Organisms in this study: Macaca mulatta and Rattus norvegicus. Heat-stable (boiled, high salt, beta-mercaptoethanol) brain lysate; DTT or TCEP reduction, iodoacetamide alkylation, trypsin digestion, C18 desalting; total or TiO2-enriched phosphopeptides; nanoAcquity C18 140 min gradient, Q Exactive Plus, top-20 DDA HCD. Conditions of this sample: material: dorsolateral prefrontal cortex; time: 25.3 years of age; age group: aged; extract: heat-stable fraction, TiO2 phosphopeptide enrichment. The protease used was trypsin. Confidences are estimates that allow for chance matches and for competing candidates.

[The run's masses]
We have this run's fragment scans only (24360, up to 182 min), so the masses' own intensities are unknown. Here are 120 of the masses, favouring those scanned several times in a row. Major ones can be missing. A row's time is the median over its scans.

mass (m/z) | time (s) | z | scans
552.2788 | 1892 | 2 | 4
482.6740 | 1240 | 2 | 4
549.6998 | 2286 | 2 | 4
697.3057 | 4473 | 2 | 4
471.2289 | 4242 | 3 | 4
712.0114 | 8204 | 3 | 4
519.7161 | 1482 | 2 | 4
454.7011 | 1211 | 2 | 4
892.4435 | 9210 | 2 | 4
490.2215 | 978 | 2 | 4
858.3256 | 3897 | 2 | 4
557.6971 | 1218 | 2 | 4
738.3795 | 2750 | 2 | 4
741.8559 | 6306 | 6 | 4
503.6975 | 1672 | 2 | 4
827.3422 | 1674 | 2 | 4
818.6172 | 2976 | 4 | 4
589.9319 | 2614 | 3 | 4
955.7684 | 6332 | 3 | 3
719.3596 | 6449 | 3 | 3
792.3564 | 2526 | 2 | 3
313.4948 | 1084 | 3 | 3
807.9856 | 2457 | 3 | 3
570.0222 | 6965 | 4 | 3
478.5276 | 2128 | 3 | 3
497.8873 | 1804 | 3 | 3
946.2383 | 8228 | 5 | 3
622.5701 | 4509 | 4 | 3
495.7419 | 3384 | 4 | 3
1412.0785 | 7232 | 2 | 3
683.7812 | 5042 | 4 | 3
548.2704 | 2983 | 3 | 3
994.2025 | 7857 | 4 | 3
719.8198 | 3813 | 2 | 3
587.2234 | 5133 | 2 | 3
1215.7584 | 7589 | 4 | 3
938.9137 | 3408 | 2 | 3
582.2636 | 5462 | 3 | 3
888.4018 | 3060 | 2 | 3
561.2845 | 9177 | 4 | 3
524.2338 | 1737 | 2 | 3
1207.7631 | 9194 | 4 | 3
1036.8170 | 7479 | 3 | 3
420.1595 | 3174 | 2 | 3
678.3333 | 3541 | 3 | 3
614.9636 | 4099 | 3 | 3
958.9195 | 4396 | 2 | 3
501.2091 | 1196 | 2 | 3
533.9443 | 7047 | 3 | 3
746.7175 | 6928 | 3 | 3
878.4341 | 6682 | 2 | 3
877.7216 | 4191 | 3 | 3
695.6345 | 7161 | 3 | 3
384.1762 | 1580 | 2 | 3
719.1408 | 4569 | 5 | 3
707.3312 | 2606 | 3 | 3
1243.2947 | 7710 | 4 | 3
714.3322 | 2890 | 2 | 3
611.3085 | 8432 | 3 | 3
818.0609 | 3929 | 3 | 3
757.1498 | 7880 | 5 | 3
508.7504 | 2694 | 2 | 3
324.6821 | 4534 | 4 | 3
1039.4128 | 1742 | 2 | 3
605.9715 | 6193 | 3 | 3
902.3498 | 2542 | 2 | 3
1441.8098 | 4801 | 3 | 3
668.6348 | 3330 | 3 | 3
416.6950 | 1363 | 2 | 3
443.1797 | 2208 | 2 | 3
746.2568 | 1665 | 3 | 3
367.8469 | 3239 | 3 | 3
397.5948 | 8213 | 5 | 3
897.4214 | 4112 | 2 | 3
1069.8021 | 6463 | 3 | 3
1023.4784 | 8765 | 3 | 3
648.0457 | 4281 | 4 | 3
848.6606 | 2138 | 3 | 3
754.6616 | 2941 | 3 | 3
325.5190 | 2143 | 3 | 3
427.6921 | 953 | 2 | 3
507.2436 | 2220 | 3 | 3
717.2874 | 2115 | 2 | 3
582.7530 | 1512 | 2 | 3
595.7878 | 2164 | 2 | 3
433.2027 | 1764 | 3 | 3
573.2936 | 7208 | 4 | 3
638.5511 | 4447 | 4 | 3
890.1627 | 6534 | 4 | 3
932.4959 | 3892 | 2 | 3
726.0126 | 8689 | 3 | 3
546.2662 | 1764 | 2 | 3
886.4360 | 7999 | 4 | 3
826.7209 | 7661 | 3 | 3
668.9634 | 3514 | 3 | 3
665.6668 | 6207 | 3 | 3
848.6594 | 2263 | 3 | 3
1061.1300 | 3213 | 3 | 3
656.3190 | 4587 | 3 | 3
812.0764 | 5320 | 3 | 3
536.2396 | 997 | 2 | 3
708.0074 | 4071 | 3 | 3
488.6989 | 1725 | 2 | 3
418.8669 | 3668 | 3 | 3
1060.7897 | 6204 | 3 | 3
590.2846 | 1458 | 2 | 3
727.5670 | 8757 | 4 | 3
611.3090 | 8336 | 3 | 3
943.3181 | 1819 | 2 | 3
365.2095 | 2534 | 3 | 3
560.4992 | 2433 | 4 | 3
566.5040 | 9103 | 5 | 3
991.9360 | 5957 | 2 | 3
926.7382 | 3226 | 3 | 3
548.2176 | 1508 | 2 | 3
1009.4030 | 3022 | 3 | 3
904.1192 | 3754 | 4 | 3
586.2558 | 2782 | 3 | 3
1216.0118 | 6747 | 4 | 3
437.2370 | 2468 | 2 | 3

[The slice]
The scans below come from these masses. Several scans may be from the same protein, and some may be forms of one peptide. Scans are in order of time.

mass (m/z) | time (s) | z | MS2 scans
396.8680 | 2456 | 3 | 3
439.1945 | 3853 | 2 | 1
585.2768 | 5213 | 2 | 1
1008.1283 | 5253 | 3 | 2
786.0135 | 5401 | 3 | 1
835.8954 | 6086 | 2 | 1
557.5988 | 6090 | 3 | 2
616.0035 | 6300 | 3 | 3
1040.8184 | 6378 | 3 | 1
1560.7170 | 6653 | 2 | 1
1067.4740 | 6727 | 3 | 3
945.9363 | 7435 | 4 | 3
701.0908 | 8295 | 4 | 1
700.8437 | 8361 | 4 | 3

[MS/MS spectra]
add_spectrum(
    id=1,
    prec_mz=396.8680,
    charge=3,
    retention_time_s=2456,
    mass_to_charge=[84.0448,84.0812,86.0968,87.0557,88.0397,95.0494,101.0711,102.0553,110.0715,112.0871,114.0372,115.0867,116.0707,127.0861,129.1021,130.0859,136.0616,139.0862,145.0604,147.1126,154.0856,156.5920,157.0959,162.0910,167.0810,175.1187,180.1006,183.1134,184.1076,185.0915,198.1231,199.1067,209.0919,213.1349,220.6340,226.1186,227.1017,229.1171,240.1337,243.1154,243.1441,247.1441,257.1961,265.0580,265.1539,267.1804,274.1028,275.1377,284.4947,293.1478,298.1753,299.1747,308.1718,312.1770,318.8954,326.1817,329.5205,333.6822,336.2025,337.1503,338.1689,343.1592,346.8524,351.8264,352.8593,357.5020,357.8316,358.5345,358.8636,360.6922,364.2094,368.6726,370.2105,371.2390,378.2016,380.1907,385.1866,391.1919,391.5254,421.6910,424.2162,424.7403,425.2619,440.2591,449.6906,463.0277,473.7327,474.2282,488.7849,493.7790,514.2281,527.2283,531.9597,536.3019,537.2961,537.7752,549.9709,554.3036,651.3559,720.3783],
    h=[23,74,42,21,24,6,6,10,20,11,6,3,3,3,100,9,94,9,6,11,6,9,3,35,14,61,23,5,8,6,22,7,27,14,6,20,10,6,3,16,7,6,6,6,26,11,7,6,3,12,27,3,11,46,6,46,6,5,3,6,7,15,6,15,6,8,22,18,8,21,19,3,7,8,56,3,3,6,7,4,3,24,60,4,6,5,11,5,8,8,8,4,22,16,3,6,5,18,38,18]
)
Explained peaks:
ion	m/z
y1+	175.1187
y2+	312.1770
y2++	156.5920
y3+	425.2619
y3++	213.1349
y4+	554.3036
y5+	651.3559
y5++	326.1817
y7++	473.7327
y8++	537.7752
b2+	243.1441
b3+	371.2390
y6-H3PO4+	720.3783
y6-H3PO4++	360.6922
y7-H3PO4++	424.7403
y8-H3PO4++	488.7849
b2-NH3+	226.1186
b4-H3PO4+	440.2591
b4-H3PO4++	220.6340
b6-H3PO4++	333.6822
a1+	87.0557
precursor-H3PO4+++	364.2094
precursor-NH3+++	391.1919
int. EIH	380.1907
Imm-E-H2O	84.0448
Imm-K-NH3	84.0812
Imm-L/I	86.0968
Imm-E	102.0553
Imm-H	110.0715
Imm-R-NH3	112.0871
y2++ isotope	157.0959
precursor-NH3+++ isotope	391.5254
Proposed peptides:
* NKKS(+79.97)PEIHR [99%]
Protein: Thyroid hormone receptor-associated protein 3 (THRAP3, A0A5F8ADF5)

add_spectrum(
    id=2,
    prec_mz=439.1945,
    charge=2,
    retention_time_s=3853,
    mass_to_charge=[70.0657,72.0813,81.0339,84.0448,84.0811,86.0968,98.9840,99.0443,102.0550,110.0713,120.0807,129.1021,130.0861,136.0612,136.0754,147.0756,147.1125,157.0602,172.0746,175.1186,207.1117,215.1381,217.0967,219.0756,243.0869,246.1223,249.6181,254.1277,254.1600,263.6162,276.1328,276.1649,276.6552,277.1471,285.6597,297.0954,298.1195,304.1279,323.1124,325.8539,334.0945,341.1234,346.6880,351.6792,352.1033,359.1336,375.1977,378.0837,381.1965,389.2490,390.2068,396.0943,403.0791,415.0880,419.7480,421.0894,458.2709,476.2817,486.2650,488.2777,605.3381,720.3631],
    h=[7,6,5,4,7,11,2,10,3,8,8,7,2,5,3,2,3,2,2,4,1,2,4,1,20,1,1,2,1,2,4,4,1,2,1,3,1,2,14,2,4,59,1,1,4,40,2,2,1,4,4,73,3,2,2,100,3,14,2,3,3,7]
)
Explained peaks:
ion	m/z
y1+	175.1186
y2+	276.1649
y3+	389.2490
y4+	476.2817
y4-H2O+	458.2709
y5-H2O+	605.3381
y6-H3PO4++	346.6880
b2-H3PO4+	157.0602
b3-H3PO4+	304.1279
precursor-H3PO4++	390.2068
Imm-L/I	86.0968
Imm-F	120.0807
Proposed peptides:
* SS(+79.97)FSITR [75%]
* S(+79.97)SFSITR [15%]
Protein: Thyroid hormone receptor-associated protein 3 (THRAP3, A0A5F8ADF5)

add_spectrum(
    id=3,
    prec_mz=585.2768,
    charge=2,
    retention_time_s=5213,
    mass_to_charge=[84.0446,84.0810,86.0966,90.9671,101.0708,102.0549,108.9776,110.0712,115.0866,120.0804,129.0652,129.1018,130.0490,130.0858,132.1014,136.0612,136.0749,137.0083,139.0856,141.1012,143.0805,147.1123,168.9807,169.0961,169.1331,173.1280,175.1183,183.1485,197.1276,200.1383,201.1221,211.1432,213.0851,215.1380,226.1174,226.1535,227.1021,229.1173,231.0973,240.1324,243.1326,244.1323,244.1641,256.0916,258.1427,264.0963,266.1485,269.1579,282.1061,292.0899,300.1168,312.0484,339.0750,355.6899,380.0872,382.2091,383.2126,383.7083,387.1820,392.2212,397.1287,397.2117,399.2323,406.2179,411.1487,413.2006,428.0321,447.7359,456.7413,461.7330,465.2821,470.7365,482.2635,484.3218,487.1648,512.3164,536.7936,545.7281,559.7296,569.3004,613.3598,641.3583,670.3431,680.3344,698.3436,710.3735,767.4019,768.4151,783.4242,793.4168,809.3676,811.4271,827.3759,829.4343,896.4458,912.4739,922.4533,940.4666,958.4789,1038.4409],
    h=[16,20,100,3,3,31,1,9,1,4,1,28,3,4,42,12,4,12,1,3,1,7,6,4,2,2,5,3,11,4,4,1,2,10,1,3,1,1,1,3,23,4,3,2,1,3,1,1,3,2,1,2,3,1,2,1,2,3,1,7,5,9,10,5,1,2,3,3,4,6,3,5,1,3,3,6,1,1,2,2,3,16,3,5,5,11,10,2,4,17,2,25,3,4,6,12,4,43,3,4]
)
Explained peaks:
ion	m/z
y1+	132.1014
b2+	243.1326
b3+	399.2323
b4+	512.3164
b5+	641.3583
b8+	1038.4409
y7-H3PO4+	829.4343
y8-H3PO4+	958.4789
b3-NH3+	382.2091
b6-H3PO4+	710.3735
b6-H3PO4++	355.6899
b7-H3PO4+	811.4271
b7-H3PO4++	406.2179
b8-H3PO4+	940.4666
b8-H3PO4++	470.7365
a2+	215.1380
a4+	484.3218
a5+	613.3598
int. TE-H2O	213.0851
int. TE	231.0973
Imm-E-H2O	84.0446
Imm-L/I	86.0966
Imm-E	102.0549
Proposed peptides:
* LERIES(+79.97)TEI [90%]
* LERIEST(+79.97)EI [5%]
Protein: Leucine zipper tumor suppressor family member 3 (LZTS3, F6QR40)

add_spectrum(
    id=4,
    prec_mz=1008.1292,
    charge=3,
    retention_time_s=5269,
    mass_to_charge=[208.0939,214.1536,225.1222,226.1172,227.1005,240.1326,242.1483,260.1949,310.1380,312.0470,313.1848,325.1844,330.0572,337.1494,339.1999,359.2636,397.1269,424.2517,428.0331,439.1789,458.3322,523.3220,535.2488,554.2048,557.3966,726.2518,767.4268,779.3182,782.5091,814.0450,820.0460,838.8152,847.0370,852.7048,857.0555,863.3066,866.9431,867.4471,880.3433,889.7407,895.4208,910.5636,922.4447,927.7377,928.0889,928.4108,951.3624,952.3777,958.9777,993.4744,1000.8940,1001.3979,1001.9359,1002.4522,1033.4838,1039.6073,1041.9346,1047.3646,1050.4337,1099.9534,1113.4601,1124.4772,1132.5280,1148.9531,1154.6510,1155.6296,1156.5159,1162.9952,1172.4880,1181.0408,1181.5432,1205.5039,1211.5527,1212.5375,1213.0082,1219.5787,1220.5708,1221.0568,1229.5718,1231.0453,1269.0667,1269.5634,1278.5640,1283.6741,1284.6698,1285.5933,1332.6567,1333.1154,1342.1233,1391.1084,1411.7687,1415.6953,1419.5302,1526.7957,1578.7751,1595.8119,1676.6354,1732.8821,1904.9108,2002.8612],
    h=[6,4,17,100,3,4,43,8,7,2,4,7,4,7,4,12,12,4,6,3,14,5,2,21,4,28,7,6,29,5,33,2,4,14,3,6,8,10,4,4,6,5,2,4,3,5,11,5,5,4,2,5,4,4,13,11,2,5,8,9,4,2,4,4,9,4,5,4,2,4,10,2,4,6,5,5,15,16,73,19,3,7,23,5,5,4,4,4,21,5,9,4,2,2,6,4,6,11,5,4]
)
Explained peaks:
ion	m/z
y2+	260.1949
y3+	359.2636
y4+	458.3322
y5+	557.3966
y7+	782.5091
y8+	910.5636
y9+	1039.6073
y11+	1283.6741
y12+	1411.7687
y13+	1526.7957
y24++	1391.1084
y24+++	927.7377
b2+	242.1483
b3+	339.1999
y14-H3PO4+	1595.8119
y15-H3PO4+	1732.8821
y15-H3PO4++	866.9431
y17-H3PO4+	1904.9108
y20-H2O++	1172.4880
y21-H3PO4++	1181.0408
y22-H3PO4++	1229.5718
y24-H3PO4++	1342.1233
b2-NH3+	225.1222
a2+	214.1536
precursor-NH3+++	1002.4522
int. PPD	310.1380
int. PQV	325.1844
int. PQVV	424.2517
int. PPDE	439.1789
int. PQVVV	523.3220
int. PQPPD	535.2488
int. PPDED	554.2048
y15-H3PO4++ isotope	867.4471
y21-H3PO4++ isotope	1181.5432
y11+ isotope	1284.6698
Proposed peptides:
* IQPQPPDEDGDHS(+79.97)DKEDEQPQVVVLK [99%]
Protein: KIAA1143 (KIAA1143, F7FHN8)

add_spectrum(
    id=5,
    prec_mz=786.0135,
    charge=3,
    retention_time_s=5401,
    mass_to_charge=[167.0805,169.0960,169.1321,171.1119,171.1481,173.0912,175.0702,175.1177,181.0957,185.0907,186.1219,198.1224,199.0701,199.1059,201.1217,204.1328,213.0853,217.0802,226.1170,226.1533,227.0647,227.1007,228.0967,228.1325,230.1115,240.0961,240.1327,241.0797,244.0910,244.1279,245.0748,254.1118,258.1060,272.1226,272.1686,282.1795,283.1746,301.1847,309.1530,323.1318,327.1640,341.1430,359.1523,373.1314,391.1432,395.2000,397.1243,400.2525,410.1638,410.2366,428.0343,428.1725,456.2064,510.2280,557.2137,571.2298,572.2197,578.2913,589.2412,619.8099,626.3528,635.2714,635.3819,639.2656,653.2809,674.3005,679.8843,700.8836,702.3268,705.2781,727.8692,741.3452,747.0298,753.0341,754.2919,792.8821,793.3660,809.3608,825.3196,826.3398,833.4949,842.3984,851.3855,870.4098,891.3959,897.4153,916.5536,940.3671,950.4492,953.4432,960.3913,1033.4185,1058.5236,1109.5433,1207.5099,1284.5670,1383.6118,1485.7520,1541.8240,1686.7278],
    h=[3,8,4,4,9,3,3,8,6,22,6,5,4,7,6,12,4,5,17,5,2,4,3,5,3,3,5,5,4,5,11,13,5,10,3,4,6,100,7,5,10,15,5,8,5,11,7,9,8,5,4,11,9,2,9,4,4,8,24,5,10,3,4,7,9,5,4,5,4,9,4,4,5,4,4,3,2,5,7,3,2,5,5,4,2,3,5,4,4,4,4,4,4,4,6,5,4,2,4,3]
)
Explained peaks:
ion	m/z
y2+	204.1328
y3+	301.1847
y4+	400.2525
y6+	626.3528
y11+	1207.5099
y16++	891.3959
b2+	185.0907
b3+	272.1226
b4+	359.1523
b7+	674.3005
y2-H2O+	186.1219
y3-H2O+	283.1746
y9-H3PO4+	953.4432
y9-H2O+	1033.4185
y11-H3PO4+	1109.5433
y15-H3PO4++	792.8821
y16-H3PO4++	842.3984
y18-H3PO4++	950.4492
b2-H2O+	167.0805
b3-H2O+	254.1118
b4-H2O+	341.1430
b5-H2O+	428.1725
b6-H2O+	557.2137
a3+	244.1279
int. SSSE	391.1432
Proposed peptides:
* (+42.01)-AASSSEVSEMKGVEES(+79.97)PEVPGK [99%]
Protein: Proline rich transmembrane protein 2 (PRRT2, F6YBL7)

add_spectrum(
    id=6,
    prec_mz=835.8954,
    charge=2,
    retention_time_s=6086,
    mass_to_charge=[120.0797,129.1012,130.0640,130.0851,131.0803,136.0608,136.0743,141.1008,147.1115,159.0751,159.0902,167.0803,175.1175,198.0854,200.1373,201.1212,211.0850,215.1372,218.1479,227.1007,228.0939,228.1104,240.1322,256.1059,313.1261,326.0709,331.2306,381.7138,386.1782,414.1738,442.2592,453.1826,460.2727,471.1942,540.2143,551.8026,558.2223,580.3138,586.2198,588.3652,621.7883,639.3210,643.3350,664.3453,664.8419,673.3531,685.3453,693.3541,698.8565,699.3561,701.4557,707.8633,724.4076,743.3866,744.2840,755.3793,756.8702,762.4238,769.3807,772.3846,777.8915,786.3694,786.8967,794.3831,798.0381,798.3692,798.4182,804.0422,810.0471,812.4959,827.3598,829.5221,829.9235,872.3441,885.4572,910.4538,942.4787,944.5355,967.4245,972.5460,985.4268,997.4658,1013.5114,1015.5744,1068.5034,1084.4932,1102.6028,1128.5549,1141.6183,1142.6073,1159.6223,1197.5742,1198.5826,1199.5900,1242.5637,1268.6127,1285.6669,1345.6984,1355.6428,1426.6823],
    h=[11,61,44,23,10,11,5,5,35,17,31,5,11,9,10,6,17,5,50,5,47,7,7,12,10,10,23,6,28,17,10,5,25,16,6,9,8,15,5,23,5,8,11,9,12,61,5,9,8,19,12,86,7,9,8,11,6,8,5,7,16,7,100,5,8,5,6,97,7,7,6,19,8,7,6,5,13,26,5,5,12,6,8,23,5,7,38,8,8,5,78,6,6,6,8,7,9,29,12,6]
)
Explained peaks:
ion	m/z
y1+	147.1115
y2+	218.1479
y3+	331.2306
y4+	460.2727
y5+	588.3652
y6+	701.4557
y8+	944.5355
y9+	1015.5744
y10+	1102.6028
y10++	551.8026
y11+	1159.6223
y11++	580.3138
y12+	1345.6984
y12++	673.3531
b2+	159.0751
b3+	326.0709
y1-H2O+	129.1012
y1-NH3+	130.0851
y2-H2O+	200.1373
y2-NH3+	201.1212
y4-H2O+	442.2592
y11-H2O+	1141.6183
y11-NH3+	1142.6073
y12-H2O++	664.3453
y12-NH3++	664.8419
y13-H3PO4++	707.8633
y14-H3PO4++	743.3866
b3-H3PO4+	228.0939
b4-H3PO4+	414.1738
b5-H3PO4+	471.1942
b6-H3PO4+	558.2223
b8-H3PO4+	744.2840
b9-H3PO4+	872.3441
b10-H3PO4+	985.4268
b12-H3PO4+	1242.5637
b12-H3PO4++	621.7883
b13-H3PO4+	1355.6428
b14-H3PO4+	1426.6823
a2+	131.0803
precursor-H3PO4++	786.8967
Imm-W	159.0902
Proposed peptides:
* SAS(+79.97)WGSADQLKEIAK [99%]
Protein: RCG28190, isoform CRA_a (Glcci1, B2RYK0, Rattus norvegicus)

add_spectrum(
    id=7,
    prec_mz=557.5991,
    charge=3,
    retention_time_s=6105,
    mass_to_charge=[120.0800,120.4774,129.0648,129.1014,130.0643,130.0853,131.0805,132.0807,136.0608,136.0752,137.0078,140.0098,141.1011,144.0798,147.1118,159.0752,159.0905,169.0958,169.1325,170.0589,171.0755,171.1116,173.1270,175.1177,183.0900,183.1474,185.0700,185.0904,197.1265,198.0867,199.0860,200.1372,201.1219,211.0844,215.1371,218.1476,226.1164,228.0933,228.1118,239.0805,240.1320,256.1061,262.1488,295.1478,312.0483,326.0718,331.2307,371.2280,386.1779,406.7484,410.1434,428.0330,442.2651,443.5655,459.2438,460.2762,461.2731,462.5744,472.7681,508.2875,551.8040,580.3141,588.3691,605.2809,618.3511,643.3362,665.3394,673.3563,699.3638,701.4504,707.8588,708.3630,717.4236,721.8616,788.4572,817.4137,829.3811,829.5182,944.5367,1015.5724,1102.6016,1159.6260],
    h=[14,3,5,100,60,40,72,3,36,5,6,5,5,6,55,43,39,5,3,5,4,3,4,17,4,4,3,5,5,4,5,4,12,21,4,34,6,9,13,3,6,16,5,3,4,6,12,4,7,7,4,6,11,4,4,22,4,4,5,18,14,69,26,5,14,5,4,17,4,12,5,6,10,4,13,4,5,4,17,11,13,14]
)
The same neutral mass as scan 6, in a different charge state and at about the same time. The peaks in common include that scan's y6+, y8+, y9+, y10+, y10++, y11+, y11++ and y12++.
Explained peaks:
ion	m/z
y1+	147.1118
y2+	218.1476
y3+	331.2307
y4+	460.2762
y5+	588.3691
y6+	701.4504
y7+	829.5182
y8+	944.5367
y8++	472.7681
y9+	1015.5724
y9++	508.2875
y10+	1102.6016
y10++	551.8040
y11+	1159.6260
y11++	580.3141
y12++	673.3563
b2+	159.0752
b3+	326.0718
y1-H2O+	129.1014
y1-NH3+	130.0853
y2-H2O+	200.1372
y2-NH3+	201.1219
y4-H2O+	442.2651
y7-NH3++	406.7484
y13-H3PO4++	707.8588
b3-H3PO4+	228.0933
a2+	131.0805
int. LKE	371.2280
Imm-W	159.0905
y13-H3PO4++ isotope	708.3630
Proposed peptides:
* SAS(+79.97)WGSADQLKEIAK [95%]
* S(+79.97)ASWGSADQLKEIAK [5%]
Protein: RCG28190, isoform CRA_a (Glcci1, B2RYK0, Rattus norvegicus)

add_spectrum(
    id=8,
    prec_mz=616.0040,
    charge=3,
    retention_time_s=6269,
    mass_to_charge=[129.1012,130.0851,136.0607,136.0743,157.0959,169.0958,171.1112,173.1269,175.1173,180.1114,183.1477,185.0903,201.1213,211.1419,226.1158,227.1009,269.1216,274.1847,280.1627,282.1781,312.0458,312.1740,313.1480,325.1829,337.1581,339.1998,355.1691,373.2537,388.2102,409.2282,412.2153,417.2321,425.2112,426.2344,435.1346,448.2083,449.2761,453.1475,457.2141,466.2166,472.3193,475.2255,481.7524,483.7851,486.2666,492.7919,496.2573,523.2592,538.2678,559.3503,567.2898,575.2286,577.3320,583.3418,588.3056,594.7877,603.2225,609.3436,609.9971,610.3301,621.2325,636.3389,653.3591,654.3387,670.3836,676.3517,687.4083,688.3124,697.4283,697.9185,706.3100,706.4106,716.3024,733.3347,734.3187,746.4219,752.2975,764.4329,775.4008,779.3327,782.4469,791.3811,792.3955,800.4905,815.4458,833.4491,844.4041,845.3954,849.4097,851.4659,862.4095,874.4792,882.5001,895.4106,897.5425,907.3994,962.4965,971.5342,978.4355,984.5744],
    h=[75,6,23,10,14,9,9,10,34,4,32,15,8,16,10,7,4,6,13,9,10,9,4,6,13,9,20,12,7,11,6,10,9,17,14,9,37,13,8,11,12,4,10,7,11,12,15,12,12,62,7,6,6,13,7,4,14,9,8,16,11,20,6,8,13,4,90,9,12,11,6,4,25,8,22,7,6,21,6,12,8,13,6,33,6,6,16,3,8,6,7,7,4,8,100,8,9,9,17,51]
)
Explained peaks:
ion	m/z
y1+	175.1173
y2+	274.1847
y3+	373.2537
y4+	472.3193
y5+	559.3503
y6+	687.4083
y7+	800.4905
y8+	897.5425
y8++	449.2761
y9+	984.5744
y9++	492.7919
y13++	697.4283
b3+	453.1475
b5+	621.2325
b6+	734.3187
b7+	862.4095
b8++	475.2255
y6-NH3+	670.3836
y9-H2O++	483.7851
b2-NH3+	269.1216
b3-H3PO4+	355.1691
b3-H2O+	435.1346
b5-H3PO4+	523.2592
b5-H2O+	603.2225
b6-H3PO4+	636.3389
b6-H2O+	716.3024
b7-H3PO4+	764.4329
b7-H2O+	844.4041
b8-H3PO4+	851.4659
b8-H3PO4++	426.2344
b8-H2O++	466.2166
precursor-H3PO4+++	583.3418
precursor-H2O+++	609.9971
int. SP-CO	157.0959
int. PA	169.0958
int. PL-CO	183.1477
int. SP	185.0903
int. PL	211.1419
int. PAL	282.1781
int. PLQ	339.1998
precursor-H2O+++ isotope	610.3301
Proposed peptides:
* ERS(+79.97)PALKSPLQSVVVR [99%]
Protein: Thyroid hormone receptor-associated protein 3 (THRAP3, A0A5F8ADF5)

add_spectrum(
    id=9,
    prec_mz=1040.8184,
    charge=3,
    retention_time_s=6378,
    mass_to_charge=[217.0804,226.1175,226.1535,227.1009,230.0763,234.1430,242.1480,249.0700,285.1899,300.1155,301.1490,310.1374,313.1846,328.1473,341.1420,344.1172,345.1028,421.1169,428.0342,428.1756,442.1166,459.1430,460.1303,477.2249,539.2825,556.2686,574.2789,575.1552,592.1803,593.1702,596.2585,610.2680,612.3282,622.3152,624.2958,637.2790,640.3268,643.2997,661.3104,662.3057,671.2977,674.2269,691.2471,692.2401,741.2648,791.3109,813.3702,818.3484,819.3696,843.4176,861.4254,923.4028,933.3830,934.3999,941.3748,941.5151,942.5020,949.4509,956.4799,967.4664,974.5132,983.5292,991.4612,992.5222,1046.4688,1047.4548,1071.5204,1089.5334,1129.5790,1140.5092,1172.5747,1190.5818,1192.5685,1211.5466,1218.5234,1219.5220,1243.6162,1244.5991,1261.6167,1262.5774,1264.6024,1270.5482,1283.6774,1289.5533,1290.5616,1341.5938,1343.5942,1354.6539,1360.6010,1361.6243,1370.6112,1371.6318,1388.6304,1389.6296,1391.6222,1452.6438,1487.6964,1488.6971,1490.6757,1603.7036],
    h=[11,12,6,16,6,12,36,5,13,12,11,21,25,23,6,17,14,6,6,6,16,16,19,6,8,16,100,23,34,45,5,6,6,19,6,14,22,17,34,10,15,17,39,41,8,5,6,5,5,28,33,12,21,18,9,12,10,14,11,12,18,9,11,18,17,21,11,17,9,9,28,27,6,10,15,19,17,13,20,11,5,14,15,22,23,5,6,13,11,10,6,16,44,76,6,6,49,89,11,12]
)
Explained peaks:
ion	m/z
y2+	234.1430
y5+	477.2249
y6+	574.2789
y7+	661.3104
y9+	861.4254
y10+	974.5132
y11+	1089.5334
y12+	1190.5818
y13+	1261.6167
b3+	242.1480
b4+	313.1846
b6+	539.2825
b7+	640.3268
b10+	967.4664
b13+	1192.5685
y6-H2O+	556.2686
y7-H2O+	643.2997
y9-H2O+	843.4176
y11-H2O+	1071.5204
y12-H2O+	1172.5747
y13-H2O+	1243.6162
y13-NH3+	1244.5991
b7-H2O+	622.3152
b10-H2O+	949.4509
a4+	285.1899
a7+	612.3282
int. PAG	226.1175
int. QAT	301.1490
int. PET-H2O	310.1374
int. PET	328.1473
int. PGGE	341.1420
int. PGGES	428.1756
Proposed peptides:
* AGLAPETPETPAGASET(+79.97)AQATDLSLSPGGESK [45%]
* AGLAPETPETPAGAS(+79.97)ETAQATDLSLSPGGESK [40%]
* other [15%]
Protein: Proline rich transmembrane protein 2 (PRRT2, F6YBL7)

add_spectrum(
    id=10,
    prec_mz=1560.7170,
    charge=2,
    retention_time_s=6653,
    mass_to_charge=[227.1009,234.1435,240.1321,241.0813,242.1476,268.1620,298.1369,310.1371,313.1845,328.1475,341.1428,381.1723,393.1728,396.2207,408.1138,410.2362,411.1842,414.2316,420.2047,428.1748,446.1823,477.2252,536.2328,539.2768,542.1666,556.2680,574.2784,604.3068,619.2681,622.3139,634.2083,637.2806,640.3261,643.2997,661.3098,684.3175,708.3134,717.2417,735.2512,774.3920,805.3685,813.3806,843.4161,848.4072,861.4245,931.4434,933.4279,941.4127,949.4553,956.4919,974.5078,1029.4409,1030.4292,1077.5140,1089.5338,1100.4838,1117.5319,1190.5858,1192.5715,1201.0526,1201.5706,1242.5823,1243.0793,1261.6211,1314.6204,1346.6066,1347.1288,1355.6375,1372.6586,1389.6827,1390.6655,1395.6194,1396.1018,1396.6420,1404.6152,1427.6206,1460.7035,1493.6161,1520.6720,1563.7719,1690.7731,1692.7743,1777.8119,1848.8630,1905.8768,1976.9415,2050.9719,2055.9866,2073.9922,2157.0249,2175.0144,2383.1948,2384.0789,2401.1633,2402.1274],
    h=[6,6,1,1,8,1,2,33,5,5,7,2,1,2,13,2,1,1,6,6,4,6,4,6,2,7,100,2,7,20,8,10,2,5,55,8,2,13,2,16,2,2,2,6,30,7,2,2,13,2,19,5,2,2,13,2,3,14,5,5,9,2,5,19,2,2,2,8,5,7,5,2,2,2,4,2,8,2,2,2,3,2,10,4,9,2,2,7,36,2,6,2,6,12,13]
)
Explained peaks:
ion	m/z
y2+	234.1435
y4+	420.2047
y5+	477.2252
y6+	574.2784
y7+	661.3098
y8+	774.3920
y9+	861.4245
y10+	974.5078
y11+	1089.5338
y12+	1190.5858
y13+	1261.6211
y14+	1389.6827
y15+	1460.7035
y18+	1777.8119
y19+	1848.8630
y20+	1905.8768
y21+	1976.9415
y22+	2073.9922
y23+	2175.0144
y25++	1201.0526
y28++	1404.6152
b3+	242.1476
b4+	313.1845
b5+	410.2362
b6+	539.2768
y6-H2O+	556.2680
y7-H2O+	643.2997
y9-H2O+	843.4161
y10-H2O+	956.4919
y14-NH3+	1372.6586
y22-H2O+	2055.9866
y23-H2O+	2157.0249
y25-NH3+	2384.0789
y26-H3PO4++	1242.5823
y28-H3PO4++	1355.6375
y28-H2O++	1395.6194
y28-NH3++	1396.1018
b7-H3PO4+	622.3139
b9-H3PO4+	848.4072
b10-H3PO4+	949.4553
b12-H3PO4+	1117.5319
int. PE	227.1009
int. APE	298.1369
int. PET-H2O	310.1371
int. PET	328.1475
int. PGGE	341.1428
int. PET(+79.97)	408.1138
int. PGGES	428.1748
int. PET(+79.97)PE	634.2083
int. PET(+79.97)PET	735.2512
y26-H3PO4++ isotope	1243.0793
Proposed peptides:
* AGLAPET(+79.97)PETPAGASETAQATDLSLSPGGESK [95%]
* AGLAPETPET(+79.97)PAGASETAQATDLSLSPGGESK [5%]
Protein: Proline rich transmembrane protein 2 (PRRT2, F6YBL7)

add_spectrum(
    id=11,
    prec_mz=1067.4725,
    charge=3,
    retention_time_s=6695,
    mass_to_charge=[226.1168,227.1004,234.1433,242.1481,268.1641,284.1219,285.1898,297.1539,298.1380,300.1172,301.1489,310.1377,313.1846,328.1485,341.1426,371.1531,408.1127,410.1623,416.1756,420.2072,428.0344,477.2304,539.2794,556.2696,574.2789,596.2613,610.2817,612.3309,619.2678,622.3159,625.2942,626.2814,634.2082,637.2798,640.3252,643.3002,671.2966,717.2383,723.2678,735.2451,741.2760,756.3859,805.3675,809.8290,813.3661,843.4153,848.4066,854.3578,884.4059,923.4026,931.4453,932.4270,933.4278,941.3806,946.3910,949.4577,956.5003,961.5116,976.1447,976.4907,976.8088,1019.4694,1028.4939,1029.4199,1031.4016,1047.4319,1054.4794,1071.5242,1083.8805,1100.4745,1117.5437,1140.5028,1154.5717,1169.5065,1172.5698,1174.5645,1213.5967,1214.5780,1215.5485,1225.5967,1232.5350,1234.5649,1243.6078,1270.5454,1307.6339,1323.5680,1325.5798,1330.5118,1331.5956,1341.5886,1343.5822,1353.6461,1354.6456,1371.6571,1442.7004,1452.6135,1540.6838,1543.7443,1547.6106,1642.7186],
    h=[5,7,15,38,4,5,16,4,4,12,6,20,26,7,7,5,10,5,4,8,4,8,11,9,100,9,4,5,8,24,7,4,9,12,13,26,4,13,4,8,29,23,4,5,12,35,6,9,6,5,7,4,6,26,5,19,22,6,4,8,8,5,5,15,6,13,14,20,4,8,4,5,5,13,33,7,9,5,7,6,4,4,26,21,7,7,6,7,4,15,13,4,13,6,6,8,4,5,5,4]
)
Compared with scan 10, the neutral mass is about 79.98 Da heavier. Recurring here: that scan's b3+, b4+, b6+, y2+, y4+, y5+ and y6+. Moved by the same mass: scan 10's y7+ to 741.2760, y8+ to 854.3578, y9+ to 941.3806, y10+ to 1054.4794, y11+ to 1169.5065.
Explained peaks:
ion	m/z
y2+	234.1433
y4+	420.2072
y5+	477.2304
y6+	574.2789
y7+	741.2760
y8+	854.3578
y9+	941.3806
y10+	1054.4794
y11+	1169.5065
y12+	1270.5454
y13+	1341.5886
y13++	671.2966
y15+	1540.6838
b3+	242.1481
b4+	313.1846
b6+	539.2794
b9+	946.3910
b10+	1047.4319
b14+	1343.5822
y6-H2O+	556.2696
y7-H3PO4+	643.3002
y7-H2O+	723.2678
y8-H3PO4+	756.3859
y9-H3PO4+	843.4153
y10-H3PO4+	956.5003
y11-H3PO4+	1071.5242
y12-H3PO4+	1172.5698
y13-H3PO4+	1243.6078
y13-H2O+	1323.5680
y14-H3PO4+	1371.6571
y14-NH3+	1452.6135
y15-H3PO4+	1442.7004
y16-H3PO4+	1543.7443
y22-H3PO4++	1028.4939
y25-NH3++	1232.5350
b7-H3PO4+	622.3159
b9-H3PO4+	848.4066
b10-H3PO4+	949.4577
b10-H2O+	1029.4199
b12-H3PO4+	1117.5437
b13-H3PO4+	1174.5645
b14-H2O+	1325.5798
a4+	285.1898
int. PAG	226.1168
int. PE	227.1004
int. PAGA	297.1539
int. APE	298.1380
int. TAQ	301.1489
int. PET-H2O	310.1377
int. PET	328.1485
int. PGGE	341.1426
int. PET(+79.97)	408.1127
int. QATD	416.1756
int. PET(+79.97)PE	634.2082
Proposed peptides:
* AGLAPET(+79.97)PETPAGASETAQATDLSLS(+79.97)PGGESK [98%]
Protein: Proline rich transmembrane protein 2 (PRRT2, F6YBL7)

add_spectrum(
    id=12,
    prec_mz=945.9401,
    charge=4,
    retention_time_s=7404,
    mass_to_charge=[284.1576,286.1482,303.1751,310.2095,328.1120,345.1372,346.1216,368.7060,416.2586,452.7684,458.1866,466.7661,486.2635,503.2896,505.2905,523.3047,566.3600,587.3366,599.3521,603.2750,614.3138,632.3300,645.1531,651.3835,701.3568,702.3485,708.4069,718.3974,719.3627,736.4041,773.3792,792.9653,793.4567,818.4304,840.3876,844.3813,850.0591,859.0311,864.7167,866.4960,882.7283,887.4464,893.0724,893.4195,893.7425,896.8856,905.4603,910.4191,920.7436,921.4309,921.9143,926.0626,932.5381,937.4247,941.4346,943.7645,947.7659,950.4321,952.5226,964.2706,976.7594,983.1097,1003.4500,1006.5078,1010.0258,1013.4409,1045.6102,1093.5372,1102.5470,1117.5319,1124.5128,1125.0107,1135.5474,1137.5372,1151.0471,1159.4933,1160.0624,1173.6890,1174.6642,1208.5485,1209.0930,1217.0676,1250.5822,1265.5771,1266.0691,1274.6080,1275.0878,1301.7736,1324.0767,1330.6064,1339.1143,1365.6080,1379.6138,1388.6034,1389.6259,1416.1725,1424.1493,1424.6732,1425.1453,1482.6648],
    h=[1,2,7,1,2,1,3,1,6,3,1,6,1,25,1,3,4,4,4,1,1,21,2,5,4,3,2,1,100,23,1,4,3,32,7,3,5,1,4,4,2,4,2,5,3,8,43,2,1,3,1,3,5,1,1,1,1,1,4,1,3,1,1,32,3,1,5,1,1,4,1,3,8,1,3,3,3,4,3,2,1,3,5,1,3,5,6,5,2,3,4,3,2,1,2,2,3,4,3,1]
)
Explained peaks:
ion	m/z
y2+	303.1751
y3+	416.2586
y4+	503.2896
y5+	632.3300
y6+	719.3627
y7+	818.4304
y8+	905.4603
y9+	1006.5078
y10+	1135.5474
y11+	1250.5822
y12+	1365.6080
b4+	486.2635
b5+	599.3521
b6+	736.4041
b6++	368.7060
b8+	932.5381
b8++	466.7661
b9+	1045.6102
b9++	523.3047
b10+	1173.6890
b10++	587.3366
b11+	1301.7736
b11++	651.3835
b14++	792.9653
b15++	866.4960
b17++	952.5226
b18++	1010.0258
b19++	1093.5372
b20++	1151.0471
b21++	1208.5485
b22++	1266.0691
b22+++	844.3813
b23+++	882.7283
y2-NH3+	286.1482
y5-H2O+	614.3138
y6-H2O+	701.3568
y6-NH3+	702.3485
y8-H2O+	887.4464
y10-H2O+	1117.5319
b6-H2O+	718.3974
b22-H3PO4++	1217.0676
b23-H3PO4++	1274.6080
b24-H3PO4++	1339.1143
b24-NH3++	1379.6138
b25-H3PO4++	1389.6259
b27-H3PO4++	1482.6648
a6+	708.4069
precursor-H3PO4++++	921.4309
precursor-H2O++++	941.4346
int. PSV	284.1576
int. PVL	310.2095
int. DET-H2O	328.1120
int. DET	346.1216
int. PVLQK	566.3600
int. PSVFGD	603.2750
Proposed peptides:
* KTQQLHPVLQKPSVFGDDS(+79.97)DDDDETSVSESLQR [98%]
Protein: Nuclear speckle splicing regulatory protein 1 (NSRP1, A0A5F7ZR37)

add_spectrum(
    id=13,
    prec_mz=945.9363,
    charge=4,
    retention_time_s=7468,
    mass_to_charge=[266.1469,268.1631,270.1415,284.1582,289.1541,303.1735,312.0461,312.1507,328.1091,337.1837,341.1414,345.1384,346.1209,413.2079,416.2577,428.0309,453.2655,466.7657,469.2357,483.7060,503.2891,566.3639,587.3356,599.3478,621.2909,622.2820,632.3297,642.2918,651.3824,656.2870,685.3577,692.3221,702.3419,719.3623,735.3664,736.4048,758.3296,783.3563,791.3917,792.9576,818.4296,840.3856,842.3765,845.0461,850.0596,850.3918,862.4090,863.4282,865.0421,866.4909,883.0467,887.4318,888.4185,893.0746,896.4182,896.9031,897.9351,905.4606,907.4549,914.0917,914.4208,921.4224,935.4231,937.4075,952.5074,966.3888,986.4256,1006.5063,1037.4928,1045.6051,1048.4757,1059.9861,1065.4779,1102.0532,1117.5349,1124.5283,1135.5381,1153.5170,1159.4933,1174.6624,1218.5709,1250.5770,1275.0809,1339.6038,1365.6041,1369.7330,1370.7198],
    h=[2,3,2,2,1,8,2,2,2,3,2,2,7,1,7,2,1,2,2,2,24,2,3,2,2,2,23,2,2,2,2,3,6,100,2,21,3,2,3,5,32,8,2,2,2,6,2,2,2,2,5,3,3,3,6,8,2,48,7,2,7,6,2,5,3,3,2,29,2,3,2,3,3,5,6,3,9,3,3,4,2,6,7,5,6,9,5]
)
Same precursor as scan 12. Recurring here: that scan's y4+, y5+, y6+, y7+, y8+, y9+, y11+ and y12+.
Explained peaks:
ion	m/z
y2+	303.1735
y3+	416.2577
y4+	503.2891
y5+	632.3297
y6+	719.3623
y7+	818.4296
y8+	905.4606
y9+	1006.5063
y11+	1250.5770
y12+	1365.6041
b5+	599.3478
b6+	736.4048
b8++	466.7657
b9+	1045.6051
b10++	587.3356
b11++	651.3824
b14++	792.9576
b15++	866.4909
b17++	952.5074
y6-NH3+	702.3419
y10-H2O+	1117.5349
b4-NH3+	469.2357
b20-H3PO4++	1102.0532
int. PSV-H2O	266.1469
int. PSV	284.1582
int. DET-H2O	328.1091
int. DET	346.1209
int. PVLQK	566.3639
Proposed peptides:
* KTQQLHPVLQKPSVFGDDS(+79.97)DDDDETSVSESLQR [98%]
Protein: Nuclear speckle splicing regulatory protein 1 (NSRP1, A0A5F7ZR37)

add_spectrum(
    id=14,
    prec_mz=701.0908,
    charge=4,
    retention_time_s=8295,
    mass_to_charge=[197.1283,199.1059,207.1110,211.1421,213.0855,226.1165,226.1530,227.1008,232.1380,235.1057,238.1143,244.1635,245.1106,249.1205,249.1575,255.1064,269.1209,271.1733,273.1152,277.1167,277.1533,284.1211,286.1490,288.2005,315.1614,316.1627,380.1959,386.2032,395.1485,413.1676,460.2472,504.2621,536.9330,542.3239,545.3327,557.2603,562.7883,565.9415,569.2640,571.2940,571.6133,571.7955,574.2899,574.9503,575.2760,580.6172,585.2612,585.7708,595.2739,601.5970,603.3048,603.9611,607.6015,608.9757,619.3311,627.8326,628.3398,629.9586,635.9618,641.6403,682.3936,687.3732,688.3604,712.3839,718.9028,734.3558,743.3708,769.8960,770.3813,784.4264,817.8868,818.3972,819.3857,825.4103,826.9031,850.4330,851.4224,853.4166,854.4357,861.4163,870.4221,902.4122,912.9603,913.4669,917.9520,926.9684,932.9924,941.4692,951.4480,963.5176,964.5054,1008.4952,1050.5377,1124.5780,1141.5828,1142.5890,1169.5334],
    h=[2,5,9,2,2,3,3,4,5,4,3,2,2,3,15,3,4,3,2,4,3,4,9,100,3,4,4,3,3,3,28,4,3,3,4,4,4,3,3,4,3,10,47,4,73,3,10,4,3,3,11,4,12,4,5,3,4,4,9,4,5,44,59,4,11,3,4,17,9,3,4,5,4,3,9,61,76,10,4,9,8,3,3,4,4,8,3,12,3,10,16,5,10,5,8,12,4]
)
Explained peaks:
ion	m/z
y2+	288.2005
y4+	460.2472
y5+	574.2899
y6+	687.3732
y7+	850.4330
y8+	963.5176
b2+	286.1490
b6++	380.1959
y2-NH3+	271.1733
y3-NH3+	386.2032
y5-NH3+	557.2603
b2-NH3+	269.1209
b10-H3PO4+	1169.5334
b10-H3PO4++	585.2612
b15-H3PO4++	826.9031
b16-H3PO4++	870.4221
b17-H3PO4++	926.9684
b18-H3PO4++	1008.4952
int. LY-CO	249.1575
int. ANS-H2O	255.1064
int. ANS	273.1152
int. LY	277.1533
int. NSL	315.1614
int. PGRYP	571.2940
Proposed peptides:
* ERPGRYPS(+79.97)EDKGLANSLYLNGDLR isolated at M+1 [90%]
Protein: Leucine zipper tumor suppressor family member 3 (LZTS3, F6QR40)

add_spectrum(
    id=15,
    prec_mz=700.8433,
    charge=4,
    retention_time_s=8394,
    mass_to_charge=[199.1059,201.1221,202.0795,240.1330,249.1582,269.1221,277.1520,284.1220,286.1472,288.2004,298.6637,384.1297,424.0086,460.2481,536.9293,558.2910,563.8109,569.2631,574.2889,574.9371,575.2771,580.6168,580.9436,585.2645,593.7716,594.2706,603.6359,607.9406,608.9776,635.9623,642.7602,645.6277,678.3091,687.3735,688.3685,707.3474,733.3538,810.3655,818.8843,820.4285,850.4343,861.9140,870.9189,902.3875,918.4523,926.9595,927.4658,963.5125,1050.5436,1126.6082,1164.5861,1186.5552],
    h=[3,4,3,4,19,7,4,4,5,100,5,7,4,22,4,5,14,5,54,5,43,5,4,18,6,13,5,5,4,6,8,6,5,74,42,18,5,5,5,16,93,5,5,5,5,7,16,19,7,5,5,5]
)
Explained peaks:
ion	m/z
y2+	288.2004
y4+	460.2481
y5+	574.2889
y6+	687.3735
y7+	850.4343
y8+	963.5125
y9+	1050.5436
y10+	1164.5861
b2+	286.1472
b5++	298.6637
b2-NH3+	269.1221
b10-H3PO4++	585.2645
b14-NH3++	810.3655
b17-H3PO4++	926.9595
int. SL	201.1221
int. NS	202.0795
int. LY-CO	249.1582
int. LY	277.1520
Proposed peptides:
* ERPGRYPS(+79.97)EDKGLANSLYLNGDLR [90%]
Protein: Leucine zipper tumor suppressor family member 3 (LZTS3, F6QR40)

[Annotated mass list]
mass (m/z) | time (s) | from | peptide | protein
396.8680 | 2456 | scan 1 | NKKS(+79.97)PEIHR | THRAP3
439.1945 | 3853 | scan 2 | SS(+79.97)FSITR (site uncertain) | THRAP3
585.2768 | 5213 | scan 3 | LERIES(+79.97)TEI (site uncertain) | LZTS3
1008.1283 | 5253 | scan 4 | IQPQPPDEDGDHS(+79.97)DKEDEQPQVVVLK | KIAA1143 (F7FHN8)
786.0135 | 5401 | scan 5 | (+42.01)-AASSSEVSEMKGVEES(+79.97)PEVPGK | PRRT2
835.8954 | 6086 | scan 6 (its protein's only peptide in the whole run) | SAS(+79.97)WGSADQLKEIAK | Glcci1 (rests on one peptide)
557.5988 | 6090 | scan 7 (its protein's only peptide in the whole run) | SAS(+79.97)WGSADQLKEIAK (site uncertain) | Glcci1 (rests on one peptide)
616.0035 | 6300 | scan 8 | ERS(+79.97)PALKSPLQSVVVR | THRAP3
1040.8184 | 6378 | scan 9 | AGLAPETPETPAGASET(+79.97)AQATDLSLSPGGESK (site uncertain) | PRRT2
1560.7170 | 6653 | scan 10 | AGLAPET(+79.97)PETPAGASETAQATDLSLSPGGESK (site uncertain) | PRRT2
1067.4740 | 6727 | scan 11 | AGLAPET(+79.97)PETPAGASETAQATDLSLS(+79.97)PGGESK | PRRT2
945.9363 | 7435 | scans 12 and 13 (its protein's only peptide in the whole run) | KTQQLHPVLQKPSVFGDDS(+79.97)DDDDETSVSESLQR | NSRP1 (rests on one peptide)
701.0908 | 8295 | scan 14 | ERPGRYPS(+79.97)EDKGLANSLYLNGDLR isolated at M+1 | LZTS3
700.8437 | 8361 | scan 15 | ERPGRYPS(+79.97)EDKGLANSLYLNGDLR | LZTS3

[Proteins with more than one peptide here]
- Scans 1, 2 and 8: 3 peptides of Thyroid hormone receptor-associated protein 3 (THRAP3, A0A5F8ADF5). These scans cover residues 246-261, 559-565 and 669-677 of its 955 residues.
- Scans 3, 14 and 15: 2 peptides of Leucine zipper tumor suppressor family member 3 (LZTS3, F6QR40). These scans cover residues 111-134 and 695-703 of its 703 residues.
- Scans 5, 9, 10 and 11: 2 peptides of Proline rich transmembrane protein 2 (PRRT2, F6YBL7). These scans cover residues 2-23 and 65-96 of its 340 residues.